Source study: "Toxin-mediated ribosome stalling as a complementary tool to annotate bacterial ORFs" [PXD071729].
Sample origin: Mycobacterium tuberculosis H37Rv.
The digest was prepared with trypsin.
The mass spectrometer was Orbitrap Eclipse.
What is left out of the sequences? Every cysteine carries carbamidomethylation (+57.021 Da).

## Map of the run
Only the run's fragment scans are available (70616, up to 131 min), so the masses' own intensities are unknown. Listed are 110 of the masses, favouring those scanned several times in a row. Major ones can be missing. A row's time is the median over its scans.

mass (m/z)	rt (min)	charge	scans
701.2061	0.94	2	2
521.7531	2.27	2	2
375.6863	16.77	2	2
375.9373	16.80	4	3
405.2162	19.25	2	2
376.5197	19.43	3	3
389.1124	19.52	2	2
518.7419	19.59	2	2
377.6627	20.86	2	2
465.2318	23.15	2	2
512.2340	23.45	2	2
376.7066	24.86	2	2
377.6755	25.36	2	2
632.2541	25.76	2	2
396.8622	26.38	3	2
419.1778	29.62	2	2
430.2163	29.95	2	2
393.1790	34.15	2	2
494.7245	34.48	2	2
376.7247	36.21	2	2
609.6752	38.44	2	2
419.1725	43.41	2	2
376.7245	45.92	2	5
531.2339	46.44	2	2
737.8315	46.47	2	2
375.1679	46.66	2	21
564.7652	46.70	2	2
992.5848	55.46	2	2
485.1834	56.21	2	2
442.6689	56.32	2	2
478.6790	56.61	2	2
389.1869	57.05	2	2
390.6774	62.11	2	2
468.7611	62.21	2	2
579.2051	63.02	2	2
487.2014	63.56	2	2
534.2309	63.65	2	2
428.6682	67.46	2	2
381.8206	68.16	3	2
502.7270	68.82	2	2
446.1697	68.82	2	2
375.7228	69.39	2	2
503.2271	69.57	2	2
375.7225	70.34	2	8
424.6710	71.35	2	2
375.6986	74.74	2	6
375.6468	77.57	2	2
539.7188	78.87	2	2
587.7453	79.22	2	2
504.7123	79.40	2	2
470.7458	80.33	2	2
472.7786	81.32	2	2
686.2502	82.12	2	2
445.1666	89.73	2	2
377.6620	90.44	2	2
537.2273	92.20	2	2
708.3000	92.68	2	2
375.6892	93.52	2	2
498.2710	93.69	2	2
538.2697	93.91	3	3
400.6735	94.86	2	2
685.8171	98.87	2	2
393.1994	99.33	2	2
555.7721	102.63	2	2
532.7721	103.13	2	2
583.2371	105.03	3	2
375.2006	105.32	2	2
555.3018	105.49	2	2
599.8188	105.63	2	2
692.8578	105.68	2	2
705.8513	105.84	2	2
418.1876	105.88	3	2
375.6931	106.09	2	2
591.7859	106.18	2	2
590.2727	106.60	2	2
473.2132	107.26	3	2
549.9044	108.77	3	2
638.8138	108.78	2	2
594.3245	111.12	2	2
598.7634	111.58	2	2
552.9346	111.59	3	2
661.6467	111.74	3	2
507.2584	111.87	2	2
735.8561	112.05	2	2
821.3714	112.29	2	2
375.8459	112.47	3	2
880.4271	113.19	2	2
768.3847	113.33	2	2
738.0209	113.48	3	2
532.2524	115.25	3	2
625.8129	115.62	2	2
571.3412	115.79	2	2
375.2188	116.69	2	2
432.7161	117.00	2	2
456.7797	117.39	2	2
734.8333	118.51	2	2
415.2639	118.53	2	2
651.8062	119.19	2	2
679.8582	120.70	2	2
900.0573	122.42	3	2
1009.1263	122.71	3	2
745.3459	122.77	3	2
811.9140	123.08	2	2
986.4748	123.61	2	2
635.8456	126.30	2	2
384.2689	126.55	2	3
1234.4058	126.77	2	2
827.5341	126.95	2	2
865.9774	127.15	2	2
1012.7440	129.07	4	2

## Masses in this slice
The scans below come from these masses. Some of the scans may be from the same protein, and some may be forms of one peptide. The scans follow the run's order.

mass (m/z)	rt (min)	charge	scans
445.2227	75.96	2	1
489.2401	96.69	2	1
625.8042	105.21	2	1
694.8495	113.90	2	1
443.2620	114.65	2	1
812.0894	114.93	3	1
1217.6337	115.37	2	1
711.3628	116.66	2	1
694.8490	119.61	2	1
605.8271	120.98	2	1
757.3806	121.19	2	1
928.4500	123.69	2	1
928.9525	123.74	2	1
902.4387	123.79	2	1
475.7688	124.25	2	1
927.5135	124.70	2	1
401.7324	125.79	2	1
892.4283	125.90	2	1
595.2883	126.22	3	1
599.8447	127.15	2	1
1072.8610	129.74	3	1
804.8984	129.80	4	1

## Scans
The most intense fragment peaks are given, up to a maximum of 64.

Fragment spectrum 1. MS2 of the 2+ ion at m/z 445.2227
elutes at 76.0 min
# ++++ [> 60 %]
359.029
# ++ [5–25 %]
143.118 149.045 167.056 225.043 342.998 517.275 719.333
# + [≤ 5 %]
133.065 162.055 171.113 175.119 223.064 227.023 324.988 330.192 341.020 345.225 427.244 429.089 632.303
Proposed peptides: {"AVSDGDAVR": 0.99}
Protein: Metallo-beta-lactamase domain-containing protein (Rv2260, O53534)
Ion assignments: 175.119 y1+, 345.225 y3+, 517.275 y5+, 632.303 y6+, 719.333 y7+, 171.113 b2+, 143.118 a2+

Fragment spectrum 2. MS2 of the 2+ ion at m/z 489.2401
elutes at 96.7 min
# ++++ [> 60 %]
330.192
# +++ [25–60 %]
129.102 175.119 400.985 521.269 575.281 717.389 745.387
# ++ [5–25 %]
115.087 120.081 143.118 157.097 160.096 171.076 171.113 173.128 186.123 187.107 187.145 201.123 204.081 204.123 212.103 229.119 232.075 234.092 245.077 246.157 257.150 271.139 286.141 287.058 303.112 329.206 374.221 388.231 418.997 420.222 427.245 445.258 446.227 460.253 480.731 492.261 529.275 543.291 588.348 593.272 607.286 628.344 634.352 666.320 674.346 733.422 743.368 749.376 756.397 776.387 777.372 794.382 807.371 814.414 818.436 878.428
Proposed peptides: {"VADVM[+15.9949]AEAR": 0.90}
Protein: Conserved protein (Rv3269, P96874)
Ion assignments: 175.119 y1+, 246.157 y2+, 593.272 y5+, 807.371 y7+, 171.113 b2+, 286.141 b3+, 529.275 y5-CH4SO+, 628.344 y6-CH4SO+, 743.368 y7-CH4SO+, 143.118 a2+, 480.731 precursor-NH3++
Likely also present: ACAVDIGDR (2+), giving 232.075 b2+, 303.112 b3+, 460.253 y4+, 575.281 y5+, 674.346 y6+, 745.387 y7+

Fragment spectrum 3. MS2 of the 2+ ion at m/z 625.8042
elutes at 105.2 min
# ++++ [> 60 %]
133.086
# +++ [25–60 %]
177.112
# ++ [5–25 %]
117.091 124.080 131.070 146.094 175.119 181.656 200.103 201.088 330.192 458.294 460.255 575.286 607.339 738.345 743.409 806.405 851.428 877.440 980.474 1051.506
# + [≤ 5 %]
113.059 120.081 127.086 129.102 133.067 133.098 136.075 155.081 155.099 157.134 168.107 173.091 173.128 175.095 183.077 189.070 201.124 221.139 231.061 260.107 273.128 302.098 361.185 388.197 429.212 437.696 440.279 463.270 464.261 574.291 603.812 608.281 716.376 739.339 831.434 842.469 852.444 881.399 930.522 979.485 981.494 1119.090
Proposed peptides: {"AQAEIYDVADR": 0.99}
Protein: Replicative DNA helicase DnaB (dnaB, P9WMR3)
Ion assignments: 175.119 y1+, 361.185 y3+, 460.255 y4+, 575.286 y5+, 738.345 y6+, 851.428 y7+, 980.474 y8+, 1051.506 y9+, 200.103 b2+, 183.077 b2-NH3+, 136.075 immonium Y

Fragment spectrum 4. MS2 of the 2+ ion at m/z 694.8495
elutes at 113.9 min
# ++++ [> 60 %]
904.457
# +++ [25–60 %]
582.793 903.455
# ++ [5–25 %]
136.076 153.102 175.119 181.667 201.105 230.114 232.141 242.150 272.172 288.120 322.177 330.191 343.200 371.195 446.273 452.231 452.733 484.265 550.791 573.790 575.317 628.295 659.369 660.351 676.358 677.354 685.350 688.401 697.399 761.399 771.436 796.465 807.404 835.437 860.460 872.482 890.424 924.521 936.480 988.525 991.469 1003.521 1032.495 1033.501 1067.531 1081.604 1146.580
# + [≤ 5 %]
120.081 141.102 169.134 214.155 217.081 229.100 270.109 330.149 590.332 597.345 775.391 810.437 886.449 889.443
Proposed peptides: {"[-17.0265]-QLPMTM[+15.9949]LETIGR": 0.99}
Protein: Conserved protein (Rv1871c, P95144)
Ion assignments: 175.119 y1+, 232.141 y2+, 446.273 y4+, 575.317 y5+, 688.401 y6+, 835.437 y7+, 936.480 y8+, 1067.531 y9+, 582.793 y10++, 322.177 b3+, 771.436 y7-CH4SO+, 872.482 y8-CH4SO+, 1003.521 y9-CH4SO+, 550.791 y10-CH4SO++, 573.790 y10-H2O++, 330.149 internal PMT

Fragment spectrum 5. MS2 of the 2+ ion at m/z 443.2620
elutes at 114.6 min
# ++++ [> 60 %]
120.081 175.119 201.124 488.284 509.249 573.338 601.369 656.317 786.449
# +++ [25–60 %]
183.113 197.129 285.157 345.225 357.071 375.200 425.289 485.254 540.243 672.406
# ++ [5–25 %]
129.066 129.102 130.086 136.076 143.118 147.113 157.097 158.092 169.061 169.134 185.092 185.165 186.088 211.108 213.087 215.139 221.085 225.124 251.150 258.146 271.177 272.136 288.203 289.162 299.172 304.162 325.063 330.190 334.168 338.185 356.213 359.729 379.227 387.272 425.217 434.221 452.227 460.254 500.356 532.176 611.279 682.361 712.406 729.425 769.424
Proposed peptides: {"VGQLIAER": 0.99}
Protein: Large ribosomal subunit protein uL18 (rplR, P9WHD1)
Ion assignments: 175.119 y1+, 304.162 y2+, 375.200 y3+, 488.284 y4+, 601.369 y5+, 729.425 y6+, 786.449 y7+, 157.097 b2+, 285.157 b3+, 158.092 y1-NH3+, 712.406 y6-NH3+, 356.213 y6-H2O++, 769.424 y7-NH3+, 129.102 a2+, 299.172 internal GQL

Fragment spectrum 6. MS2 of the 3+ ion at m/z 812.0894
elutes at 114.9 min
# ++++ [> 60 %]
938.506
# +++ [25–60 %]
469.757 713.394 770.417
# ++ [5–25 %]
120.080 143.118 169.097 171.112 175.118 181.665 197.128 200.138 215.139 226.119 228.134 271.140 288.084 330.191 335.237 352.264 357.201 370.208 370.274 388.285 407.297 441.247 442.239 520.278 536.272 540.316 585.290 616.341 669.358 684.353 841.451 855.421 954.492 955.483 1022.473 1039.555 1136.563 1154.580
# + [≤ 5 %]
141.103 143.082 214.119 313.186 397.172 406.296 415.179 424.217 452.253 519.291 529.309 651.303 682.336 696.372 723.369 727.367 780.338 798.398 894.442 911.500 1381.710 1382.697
Proposed peptides: {"AAQVAVEEGVVNLDTPAGPPGSTVR": 0.99}
Protein: Conserved protein (Rv2257c, O53531)
Ion assignments: 175.118 y1+, 519.291 y5+, 616.341 y6+, 713.394 y7+, 357.201 y7++, 770.417 y8+, 841.451 y9+, 938.506 y10+, 469.757 y10++, 1039.555 y11+, 520.278 y11++, 1154.580 y12+, 1381.710 y14+, 143.082 b2+, 271.140 b3+, 370.208 b4+, 441.247 b5+, 540.316 b6+, 669.358 b7+, 798.398 b8+, 855.421 b9+, 954.492 b10+, 696.372 y7-NH3+, 1136.563 y12-H2O+, 424.217 b5-NH3+, 141.103 internal PA-CO, 143.118 internal VA-CO, 169.097 internal PA, 171.112 internal VA, 200.138 internal QV-CO, 214.119 internal VN, 226.119 internal PAG, 228.134 internal QV, 313.186 internal VVN

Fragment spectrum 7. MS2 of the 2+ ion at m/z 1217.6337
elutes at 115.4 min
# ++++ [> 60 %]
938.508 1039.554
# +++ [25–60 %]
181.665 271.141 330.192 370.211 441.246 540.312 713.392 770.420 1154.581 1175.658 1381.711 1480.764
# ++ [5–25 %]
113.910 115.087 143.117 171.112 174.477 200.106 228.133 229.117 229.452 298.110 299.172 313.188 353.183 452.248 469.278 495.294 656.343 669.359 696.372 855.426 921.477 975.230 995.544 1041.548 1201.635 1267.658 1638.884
Same neutral mass as scan 6, in a different charge state and at about the same time. Shared peaks include scan 6's b7+, b9+, y7+, y8+, y10+, y11+, y12+ and y14+.
Proposed peptides: {"AAQVAVEEGVVNLDTPAGPPGSTVR": 0.99}
Protein: Conserved protein (Rv2257c, O53531)
Ion assignments: 713.392 y7+, 770.420 y8+, 938.508 y10+, 1039.554 y11+, 1154.581 y12+, 1267.658 y13+, 1381.711 y14+, 1480.764 y15+, 271.141 b3+, 370.211 b4+, 441.246 b5+, 540.312 b6+, 669.359 b7+, 855.426 b9+, 696.372 y7-NH3+, 921.477 y10-NH3+, 353.183 b4-NH3+, 115.087 a2+, 143.117 internal VA-CO, 171.112 internal VA, 228.133 internal QV, 229.117 internal VE, 299.172 internal AQV, 313.188 internal VVN

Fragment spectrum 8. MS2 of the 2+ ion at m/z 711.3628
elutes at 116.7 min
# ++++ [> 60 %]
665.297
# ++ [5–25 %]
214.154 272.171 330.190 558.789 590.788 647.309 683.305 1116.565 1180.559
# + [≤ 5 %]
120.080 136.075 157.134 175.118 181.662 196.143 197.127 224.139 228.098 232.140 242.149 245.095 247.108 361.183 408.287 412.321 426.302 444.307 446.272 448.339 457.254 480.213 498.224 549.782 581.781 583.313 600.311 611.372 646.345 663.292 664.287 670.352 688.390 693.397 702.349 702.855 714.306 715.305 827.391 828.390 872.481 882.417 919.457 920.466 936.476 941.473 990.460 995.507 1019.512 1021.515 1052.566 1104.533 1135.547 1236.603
Relative to scan 4, this peptide measures about 33.03 Da heavier. The peaks in common include that scan's y1+, y2+, y4+, y6+ and y8+.
Proposed peptides: {"QLPM[+15.9949]TM[+15.9949]LETIGR": 0.99}
Protein: Conserved protein (Rv1871c, P95144)
Ion assignments: 175.118 y1+, 232.140 y2+, 446.272 y4+, 688.390 y6+, 936.476 y8+, 1180.559 y10+, 590.788 y10++, 242.149 b2+, 872.481 y8-CH4SO+, 919.457 y8-NH3+, 1019.512 y9-CH4SO+, 1116.565 y10-CH4SO+, 558.789 y10-CH4SO++, 581.781 y10-H2O++, 224.139 b2-H2O+, 214.154 a2+, 702.349 precursor-H2O++, 702.855 precursor-NH3++

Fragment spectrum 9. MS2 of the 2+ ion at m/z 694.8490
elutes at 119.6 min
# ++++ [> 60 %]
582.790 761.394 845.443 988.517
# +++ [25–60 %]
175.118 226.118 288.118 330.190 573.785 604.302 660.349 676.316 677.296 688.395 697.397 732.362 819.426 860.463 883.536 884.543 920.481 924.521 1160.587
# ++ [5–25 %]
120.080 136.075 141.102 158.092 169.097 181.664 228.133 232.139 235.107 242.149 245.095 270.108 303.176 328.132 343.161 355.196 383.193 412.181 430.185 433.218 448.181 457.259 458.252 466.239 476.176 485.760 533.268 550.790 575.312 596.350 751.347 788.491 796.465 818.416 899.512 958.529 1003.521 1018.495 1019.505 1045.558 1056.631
The same precursor as scan 4, but 6 min later. A modification may sit on another residue here, which would move the fragments between the two sites. Shared peaks include scan 4's y1+, y2+, y5+, y6+ and y10++.
Proposed peptides: {"[-17.0265]-QLPM[+15.9949]TMLETIGR": 0.99}
Protein: Conserved protein (Rv1871c, P95144)
Ion assignments: 175.118 y1+, 232.139 y2+, 575.312 y5+, 688.395 y6+, 920.481 y8+, 582.790 y10++, 158.092 y1-NH3+, 1003.521 y9-CH4SO+, 550.790 y10-CH4SO++, 573.785 y10-H2O++
Likely also present: ADTIQVTPQM[+15.9949]LR (2+), giving 288.118 b3+, 660.349 y5+, 761.394 y6+, 860.463 y7+, 988.517 y8+

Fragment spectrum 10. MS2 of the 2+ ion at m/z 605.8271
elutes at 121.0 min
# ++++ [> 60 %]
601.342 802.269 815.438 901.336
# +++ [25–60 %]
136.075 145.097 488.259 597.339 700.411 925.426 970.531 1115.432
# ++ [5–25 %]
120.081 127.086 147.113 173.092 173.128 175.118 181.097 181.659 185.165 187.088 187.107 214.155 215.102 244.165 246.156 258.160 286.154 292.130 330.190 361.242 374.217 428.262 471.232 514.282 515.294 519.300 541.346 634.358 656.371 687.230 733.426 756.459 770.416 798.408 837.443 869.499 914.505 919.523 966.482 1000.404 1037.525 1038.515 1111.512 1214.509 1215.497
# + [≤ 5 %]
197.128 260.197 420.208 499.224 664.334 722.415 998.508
Proposed peptides: {"YQSVVYNLPK": 0.90}
Protein: ESX-5 secretion system protein EccC5 (eccC5, P9WNA5)
Ion assignments: 147.113 y1+, 244.165 y2+, 634.358 y5+, 733.426 y6+, 919.523 y8+, 292.130 b2+, 515.294 y9-H2O++, 136.075 immonium Y

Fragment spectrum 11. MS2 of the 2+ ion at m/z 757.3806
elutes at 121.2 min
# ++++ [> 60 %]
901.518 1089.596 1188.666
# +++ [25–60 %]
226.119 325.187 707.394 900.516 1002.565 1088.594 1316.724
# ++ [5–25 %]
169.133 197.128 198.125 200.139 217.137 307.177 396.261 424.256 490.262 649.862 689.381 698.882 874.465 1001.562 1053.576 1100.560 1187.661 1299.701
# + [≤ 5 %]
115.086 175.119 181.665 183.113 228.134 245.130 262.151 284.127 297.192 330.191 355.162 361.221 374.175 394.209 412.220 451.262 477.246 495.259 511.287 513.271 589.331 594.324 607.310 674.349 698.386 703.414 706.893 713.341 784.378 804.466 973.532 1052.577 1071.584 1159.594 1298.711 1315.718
Proposed peptides: {"GEPADAVTVAAELDR": 0.90}
Protein: Replicative DNA helicase DnaB (dnaB, P9WMR3)
Ion assignments: 175.119 y1+, 674.349 y6+, 874.465 y8+, 973.532 y9+, 1159.594 y11+, 284.127 b3+, 355.162 b4+, 607.310 y12-NH3++
Likely also present: VPQVSTPTLVEVSR (2+), giving 197.128 b2+, 262.151 y2+, 325.187 b3+, 361.221 y3+, 424.256 b4+, 490.262 y4+, 511.287 b5+, 589.331 y5+, 900.516 y8+, 1001.562 y9+, 1088.594 y10+, 1187.661 y11+, 1315.718 y12+

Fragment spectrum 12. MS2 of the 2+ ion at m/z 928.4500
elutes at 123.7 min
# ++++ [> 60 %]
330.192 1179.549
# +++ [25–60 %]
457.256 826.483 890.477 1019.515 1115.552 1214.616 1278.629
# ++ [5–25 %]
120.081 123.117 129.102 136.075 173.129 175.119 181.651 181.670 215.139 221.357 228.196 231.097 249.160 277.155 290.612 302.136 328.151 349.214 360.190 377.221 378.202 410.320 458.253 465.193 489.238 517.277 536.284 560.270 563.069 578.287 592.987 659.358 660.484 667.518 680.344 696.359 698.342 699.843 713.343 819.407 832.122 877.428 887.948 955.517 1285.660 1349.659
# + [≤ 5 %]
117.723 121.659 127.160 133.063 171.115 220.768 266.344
Proposed peptides: {"YLTEAVCEPLGM[+15.9949]VTTR": 0.99}
Protein: Conserved protein (Rv2257c, O53531)
Ion assignments: 175.119 y1+, 680.344 y6+, 890.477 y8+, 1019.515 y9+, 1179.549 y10+, 1278.629 y11+, 1349.659 y12+, 277.155 b2+, 378.202 b3+, 578.287 b5+, 826.483 y8-CH4SO+, 955.517 y9-CH4SO+, 1115.552 y10-CH4SO+, 1214.616 y11-CH4SO+, 1285.660 y12-CH4SO+, 360.190 b3-H2O+, 489.238 b4-H2O+, 560.270 b5-H2O+, 249.160 a2+, 302.136 internal TEA, 136.075 immonium Y

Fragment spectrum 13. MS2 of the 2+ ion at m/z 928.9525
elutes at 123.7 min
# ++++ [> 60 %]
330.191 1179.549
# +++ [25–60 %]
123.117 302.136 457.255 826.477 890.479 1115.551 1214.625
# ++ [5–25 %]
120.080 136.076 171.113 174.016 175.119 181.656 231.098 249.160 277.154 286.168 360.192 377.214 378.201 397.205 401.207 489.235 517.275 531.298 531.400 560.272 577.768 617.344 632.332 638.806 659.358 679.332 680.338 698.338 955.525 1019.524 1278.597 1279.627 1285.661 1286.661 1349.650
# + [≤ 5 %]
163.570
Proposed peptides: {"YLTEAVCEPLGM[+15.9949]VTTR at M+1": 0.99}
Protein: Conserved protein (Rv2257c, O53531)
Ion assignments: 175.119 y1+, 377.214 y3+, 680.338 y6+, 890.479 y8+, 1019.524 y9+, 1179.549 y10+, 1349.650 y12+, 277.154 b2+, 378.201 b3+, 826.477 y8-CH4SO+, 955.525 y9-CH4SO+, 1115.551 y10-CH4SO+, 1214.625 y11-CH4SO+, 1285.661 y12-CH4SO+, 360.192 b3-H2O+, 489.235 b4-H2O+, 560.272 b5-H2O+, 249.160 a2+, 302.136 internal TEA, 397.205 internal EPLG, 136.076 immonium Y, 1286.661 y12-CH4SO+ isotope

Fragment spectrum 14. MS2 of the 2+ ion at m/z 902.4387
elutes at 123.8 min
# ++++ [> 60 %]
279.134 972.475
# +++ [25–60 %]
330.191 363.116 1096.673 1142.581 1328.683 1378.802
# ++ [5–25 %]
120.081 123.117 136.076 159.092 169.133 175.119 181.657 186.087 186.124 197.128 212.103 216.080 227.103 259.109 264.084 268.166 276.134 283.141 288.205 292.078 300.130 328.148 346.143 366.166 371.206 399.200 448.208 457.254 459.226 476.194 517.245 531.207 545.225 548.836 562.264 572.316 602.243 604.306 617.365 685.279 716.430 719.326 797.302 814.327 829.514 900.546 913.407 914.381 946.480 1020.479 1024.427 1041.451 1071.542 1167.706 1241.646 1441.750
Proposed peptides: {"CMAISVAVPVGDQTAER": 0.99}
Protein: methylmalonate-semialdehyde dehydrogenase (CoA acylating) (mmsA, O53816)
Ion assignments: 175.119 y1+, 604.306 y5+, 719.326 y6+, 972.475 y9+, 1071.542 y10+, 1142.581 y11+, 1241.646 y12+, 1328.683 y13+, 1441.750 y14+, 292.078 b2+, 363.116 b3+, 476.194 b4+, 545.225 b5-H2O+, 264.084 a2+, 448.208 a4+, 268.166 internal AVP

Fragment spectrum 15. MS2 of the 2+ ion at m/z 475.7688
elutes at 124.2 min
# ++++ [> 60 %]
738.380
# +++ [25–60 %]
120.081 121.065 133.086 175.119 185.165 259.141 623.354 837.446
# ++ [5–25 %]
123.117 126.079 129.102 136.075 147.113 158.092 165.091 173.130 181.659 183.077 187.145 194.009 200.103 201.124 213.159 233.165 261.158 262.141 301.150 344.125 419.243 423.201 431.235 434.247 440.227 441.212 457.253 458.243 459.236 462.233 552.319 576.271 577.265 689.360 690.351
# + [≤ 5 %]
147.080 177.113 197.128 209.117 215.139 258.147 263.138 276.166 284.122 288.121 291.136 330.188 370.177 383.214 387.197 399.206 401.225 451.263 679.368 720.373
Proposed peptides: {"IVDATYLR": 0.99}
Protein: Uncharacterized protein Rv2000 (Rv2000, P9WLN7)
Ion assignments: 175.119 y1+, 451.263 y3+, 552.319 y4+, 623.354 y5+, 738.380 y6+, 837.446 y7+, 213.159 b2+, 158.092 y1-NH3+, 434.247 y3-NH3+, 720.373 y6-H2O+, 185.165 a2+, 288.121 internal DAT, 136.075 immonium Y

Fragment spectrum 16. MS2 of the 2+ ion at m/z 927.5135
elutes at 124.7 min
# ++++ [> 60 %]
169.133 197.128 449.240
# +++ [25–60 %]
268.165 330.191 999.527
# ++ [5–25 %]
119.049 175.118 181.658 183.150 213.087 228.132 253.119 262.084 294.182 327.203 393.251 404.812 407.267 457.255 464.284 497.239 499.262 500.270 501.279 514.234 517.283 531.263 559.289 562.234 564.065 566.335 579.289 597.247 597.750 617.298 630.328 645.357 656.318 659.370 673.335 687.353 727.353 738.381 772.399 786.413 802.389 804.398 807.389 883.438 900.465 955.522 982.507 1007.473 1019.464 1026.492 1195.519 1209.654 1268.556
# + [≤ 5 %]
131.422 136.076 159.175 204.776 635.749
Proposed peptides: {"VQVGM[+15.9949]VGVNVPIPVPVAY": 0.99}
Protein: methylmalonate-semialdehyde dehydrogenase (CoA acylating) (mmsA, O53816)
Ion assignments: 253.119 y2+, 449.240 y4+, 645.357 y6+, 228.132 b2+, 327.203 b3+, 531.263 b5+, 630.328 b6+, 687.353 b7+, 786.413 b8+, 900.465 b9+, 999.527 b10+, 1209.654 b12+, 514.234 b5-NH3+, 883.438 b9-NH3+, 982.507 b10-NH3+, 268.165 internal PVA, 294.182 internal PVP, 393.251 internal PVPV, 407.267 internal VPIP, 464.284 internal PVPVA, 136.076 immonium Y

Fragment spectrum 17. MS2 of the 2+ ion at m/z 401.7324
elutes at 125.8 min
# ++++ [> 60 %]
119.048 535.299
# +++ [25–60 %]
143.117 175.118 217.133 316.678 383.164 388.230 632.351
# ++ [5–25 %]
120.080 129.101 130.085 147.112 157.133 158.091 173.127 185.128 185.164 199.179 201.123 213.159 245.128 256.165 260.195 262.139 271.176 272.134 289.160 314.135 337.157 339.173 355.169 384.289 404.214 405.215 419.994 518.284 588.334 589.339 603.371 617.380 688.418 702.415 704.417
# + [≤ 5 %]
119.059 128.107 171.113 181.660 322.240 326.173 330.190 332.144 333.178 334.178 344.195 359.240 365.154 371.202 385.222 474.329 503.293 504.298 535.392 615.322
Proposed peptides: {"AVPFVNR": 0.85}
Protein: ESX-5 secretion system protein EccC5 (eccC5, P9WNA5)
Ion assignments: 175.118 y1+, 289.160 y2+, 388.230 y3+, 535.299 y4+, 632.351 y5+, 316.678 y5++, 171.113 b2+, 158.091 y1-NH3+, 272.134 y2-NH3+, 371.202 y3-NH3+, 615.322 y5-NH3+, 143.117 a2+, 217.133 internal PF-CO, 245.128 internal PF, 344.195 internal VPF, 120.080 immonium F

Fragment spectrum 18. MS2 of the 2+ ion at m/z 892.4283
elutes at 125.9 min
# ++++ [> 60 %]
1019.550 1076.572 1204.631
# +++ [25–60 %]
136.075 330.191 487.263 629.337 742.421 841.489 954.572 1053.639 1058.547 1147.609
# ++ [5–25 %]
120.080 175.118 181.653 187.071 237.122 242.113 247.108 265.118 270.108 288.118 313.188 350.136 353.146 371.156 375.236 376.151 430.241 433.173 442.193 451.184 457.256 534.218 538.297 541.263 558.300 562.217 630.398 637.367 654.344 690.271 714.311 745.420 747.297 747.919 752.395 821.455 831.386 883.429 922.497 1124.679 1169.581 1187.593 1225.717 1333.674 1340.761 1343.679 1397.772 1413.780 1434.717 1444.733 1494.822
Proposed peptides: {"GEYTEGAGPGIDVYSLR": 0.99}
Protein: methylmalonate-semialdehyde dehydrogenase (CoA acylating) (mmsA, O53816)
Ion assignments: 175.118 y1+, 375.236 y3+, 538.297 y4+, 637.367 y5+, 752.395 y6+, 922.497 y8+, 1019.550 y9+, 1076.572 y10+, 1147.609 y11+, 1204.631 y12+, 1333.674 y13+, 1434.717 y14+, 187.071 b2+, 350.136 b3+, 451.184 b4+, 1187.593 y12-NH3+, 433.173 b4-H2O+, 562.217 b5-H2O+, 690.271 b7-H2O+, 747.297 b8-H2O+, 883.429 precursor-H2O++, 237.122 internal YT-CO, 247.108 internal YT-H2O, 265.118 internal YT, 270.108 internal TEG-H2O, 288.118 internal TEG, 136.075 immonium Y

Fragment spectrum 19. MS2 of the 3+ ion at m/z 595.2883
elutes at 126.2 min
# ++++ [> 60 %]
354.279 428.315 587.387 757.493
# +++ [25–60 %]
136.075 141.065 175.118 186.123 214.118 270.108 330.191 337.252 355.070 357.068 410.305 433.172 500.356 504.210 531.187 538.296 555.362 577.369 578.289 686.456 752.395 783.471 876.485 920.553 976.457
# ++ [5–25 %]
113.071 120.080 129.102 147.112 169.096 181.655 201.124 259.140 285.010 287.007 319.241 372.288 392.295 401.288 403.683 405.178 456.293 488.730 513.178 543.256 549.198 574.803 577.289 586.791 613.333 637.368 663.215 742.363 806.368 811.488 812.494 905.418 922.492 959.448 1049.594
Same neutral mass as scan 18, at another charge and at about the same time. Shared peaks include scan 18's y1+, y4+, y5+, y6+ and y8+.
Proposed peptides: {"GEYTEGAGPGIDVYSLR": 0.90}
Protein: methylmalonate-semialdehyde dehydrogenase (CoA acylating) (mmsA, O53816)
Ion assignments: 175.118 y1+, 538.296 y4+, 637.368 y5+, 752.395 y6+, 922.492 y8+, 433.172 b4-H2O+, 136.075 immonium Y

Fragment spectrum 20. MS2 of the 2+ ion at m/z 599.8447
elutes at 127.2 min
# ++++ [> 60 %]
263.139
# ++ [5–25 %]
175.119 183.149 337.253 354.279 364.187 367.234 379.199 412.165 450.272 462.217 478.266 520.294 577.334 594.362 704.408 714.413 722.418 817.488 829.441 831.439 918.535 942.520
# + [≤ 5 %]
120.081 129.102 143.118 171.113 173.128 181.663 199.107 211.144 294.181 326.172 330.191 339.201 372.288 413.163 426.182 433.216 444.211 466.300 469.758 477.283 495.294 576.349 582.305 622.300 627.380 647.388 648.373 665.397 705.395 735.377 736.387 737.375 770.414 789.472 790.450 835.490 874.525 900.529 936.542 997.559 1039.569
Proposed peptides: {"QPLGVVAGITPF": 0.99}
Protein: methylmalonate-semialdehyde dehydrogenase (CoA acylating) (mmsA, O53816)
Ion assignments: 263.139 y2+, 364.187 y3+, 704.408 y7+, 339.201 b3+, 495.294 b5+, 594.362 b6+, 665.397 b7+, 722.418 b8+, 835.490 b9+, 936.542 b10+, 379.199 b4-NH3+, 477.283 b5-H2O+, 478.266 b5-NH3+, 576.349 b6-H2O+, 577.334 b6-NH3+, 647.388 b7-H2O+, 648.373 b7-NH3+, 705.395 b8-NH3+, 817.488 b9-H2O+, 918.535 b10-H2O+, 143.118 internal LG-CO, 171.113 internal LG, 183.149 internal PL-CO, 199.107 internal TP, 211.144 internal PL, 367.234 internal PLGV, 466.300 internal PLGVV, 120.081 immonium F

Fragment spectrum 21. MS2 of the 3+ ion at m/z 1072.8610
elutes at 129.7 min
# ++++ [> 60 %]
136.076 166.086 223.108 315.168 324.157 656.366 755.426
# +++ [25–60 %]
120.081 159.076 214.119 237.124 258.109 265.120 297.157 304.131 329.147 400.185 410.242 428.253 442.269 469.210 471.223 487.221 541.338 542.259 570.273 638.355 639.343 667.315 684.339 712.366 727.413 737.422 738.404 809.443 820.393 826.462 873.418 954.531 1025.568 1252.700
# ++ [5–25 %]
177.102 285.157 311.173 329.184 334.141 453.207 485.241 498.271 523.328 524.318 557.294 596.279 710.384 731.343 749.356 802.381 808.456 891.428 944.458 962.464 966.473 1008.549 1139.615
Proposed peptides: {"VNTLLDVAQANLGEAAGTYVAADAAAASTYTGF": 0.90}
Protein: ESAT-6-like protein EsxG (esxG, O53692)
Ion assignments: 166.086 y1+, 223.108 y2+, 324.157 y3+, 487.221 y4+, 214.119 b2+, 315.168 b3+, 428.253 b4+, 541.338 b5+, 656.366 b6+, 755.426 b7+, 826.462 b8+, 954.531 b9+, 1025.568 b10+, 1139.615 b11+, 1252.700 b12+, 469.210 y4-H2O+, 297.157 b3-H2O+, 410.242 b4-H2O+, 523.328 b5-H2O+, 524.318 b5-NH3+, 638.355 b6-H2O+, 639.343 b6-NH3+, 737.422 b7-H2O+, 738.404 b7-NH3+, 808.456 b8-H2O+, 809.443 b8-NH3+, 1008.549 b10-NH3+, 159.076 internal GT, 237.124 internal TY-CO, 258.109 internal GEA, 265.120 internal TY, 285.157 internal NLG, 311.173 internal NTL-H2O, 329.147 internal GEAA, 329.184 internal NTL, 442.269 internal NTLL, 120.081 immonium F, 136.076 immonium Y

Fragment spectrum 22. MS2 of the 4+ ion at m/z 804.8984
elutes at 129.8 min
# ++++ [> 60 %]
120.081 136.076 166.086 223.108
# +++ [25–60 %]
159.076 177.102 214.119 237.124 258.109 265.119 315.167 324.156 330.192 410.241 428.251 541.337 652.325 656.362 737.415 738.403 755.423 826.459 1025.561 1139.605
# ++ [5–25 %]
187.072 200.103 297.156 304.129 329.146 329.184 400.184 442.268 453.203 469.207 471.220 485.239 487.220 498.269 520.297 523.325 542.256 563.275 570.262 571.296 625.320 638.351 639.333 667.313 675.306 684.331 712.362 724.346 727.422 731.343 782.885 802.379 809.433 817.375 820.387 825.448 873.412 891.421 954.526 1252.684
The same neutral mass as scan 21, in a different charge state and at about the same time. The peaks in common include that scan's b9+, b10+, b11+, b12+, y1+, y2+, y3+ and y4+.
Proposed peptides: {"VNTLLDVAQANLGEAAGTYVAADAAAASTYTGF": 0.99}
Protein: ESAT-6-like protein EsxG (esxG, O53692)
Ion assignments: 166.086 y1+, 223.108 y2+, 324.156 y3+, 487.220 y4+, 675.306 y6+, 817.375 y8+, 214.119 b2+, 315.167 b3+, 428.251 b4+, 541.337 b5+, 656.362 b6+, 755.423 b7+, 826.459 b8+, 954.526 b9+, 1025.561 b10+, 1139.605 b11+, 1252.684 b12+, 469.207 y4-H2O+, 570.262 y5-H2O+, 297.156 b3-H2O+, 410.241 b4-H2O+, 523.325 b5-H2O+, 638.351 b6-H2O+, 639.333 b6-NH3+, 737.415 b7-H2O+, 738.403 b7-NH3+, 809.433 b8-NH3+, 159.076 internal GT, 187.072 internal GE, 200.103 internal AQ, 237.124 internal TY-CO, 258.109 internal GEA, 265.119 internal TY, 329.146 internal GEAA, 329.184 internal NTL, 442.268 internal NTLL, 120.081 immonium F, 136.076 immonium Y

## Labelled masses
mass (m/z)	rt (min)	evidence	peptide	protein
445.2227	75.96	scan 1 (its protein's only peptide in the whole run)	AVSDGDAVR	Metallo-beta-lactamase domain-containing protein (O53534) (rests on one peptide)
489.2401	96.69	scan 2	VADVM[+15.9949]AEAR	Conserved protein (P96874)
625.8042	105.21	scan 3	AQAEIYDVADR	dnaB
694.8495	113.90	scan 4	[-17.0265]-QLPMTM[+15.9949]LETIGR	Conserved protein (P95144)
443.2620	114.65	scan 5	VGQLIAER	rplR
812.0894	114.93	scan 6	AAQVAVEEGVVNLDTPAGPPGSTVR	Conserved protein (O53531)
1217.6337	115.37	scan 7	AAQVAVEEGVVNLDTPAGPPGSTVR	Conserved protein (O53531)
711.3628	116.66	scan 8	QLPM[+15.9949]TM[+15.9949]LETIGR	Conserved protein (P95144)
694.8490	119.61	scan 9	[-17.0265]-QLPM[+15.9949]TMLETIGR	Conserved protein (P95144)
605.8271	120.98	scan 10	YQSVVYNLPK	eccC5
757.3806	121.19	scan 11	GEPADAVTVAAELDR	dnaB
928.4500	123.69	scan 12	YLTEAVCEPLGM[+15.9949]VTTR	Conserved protein (O53531)
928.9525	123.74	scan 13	YLTEAVCEPLGM[+15.9949]VTTR at M+1	Conserved protein (O53531)
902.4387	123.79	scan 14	CMAISVAVPVGDQTAER	mmsA
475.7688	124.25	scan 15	IVDATYLR	Rv2000
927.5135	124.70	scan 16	VQVGM[+15.9949]VGVNVPIPVPVAY	mmsA
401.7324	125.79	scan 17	AVPFVNR	eccC5
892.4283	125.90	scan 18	GEYTEGAGPGIDVYSLR	mmsA
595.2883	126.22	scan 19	GEYTEGAGPGIDVYSLR	mmsA
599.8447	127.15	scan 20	QPLGVVAGITPF	mmsA
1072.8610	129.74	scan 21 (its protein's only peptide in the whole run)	VNTLLDVAQANLGEAAGTYVAADAAAASTYTGF	esxG (rests on one peptide)
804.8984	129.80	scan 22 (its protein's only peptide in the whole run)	VNTLLDVAQANLGEAAGTYVAADAAAASTYTGF	esxG (rests on one peptide)

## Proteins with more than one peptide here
- Scans 3 and 11: 2 peptides of Replicative DNA helicase DnaB (dnaB, P9WMR3). These scans cover residues 76-90 and 159-169 of its 874 residues.
- Scans 6, 7, 12 and 13: 2 peptides of Conserved protein (Rv2257c, O53531). These scans cover residues 49-73 and 122-137 of its 272 residues.
- Scans 10 and 17: 2 peptides of ESX-5 secretion system protein EccC5 (eccC5, P9WNA5). These scans cover residues 202-211 and 1303-1309 of its 1391 residues.
- Scans 14, 16, 18, 19 and 20: 4 peptides of methylmalonate-semialdehyde dehydrogenase (CoA acylating) (mmsA, O53816). These scans cover residues 122-150, 282-298 and 442-459 of its 510 residues.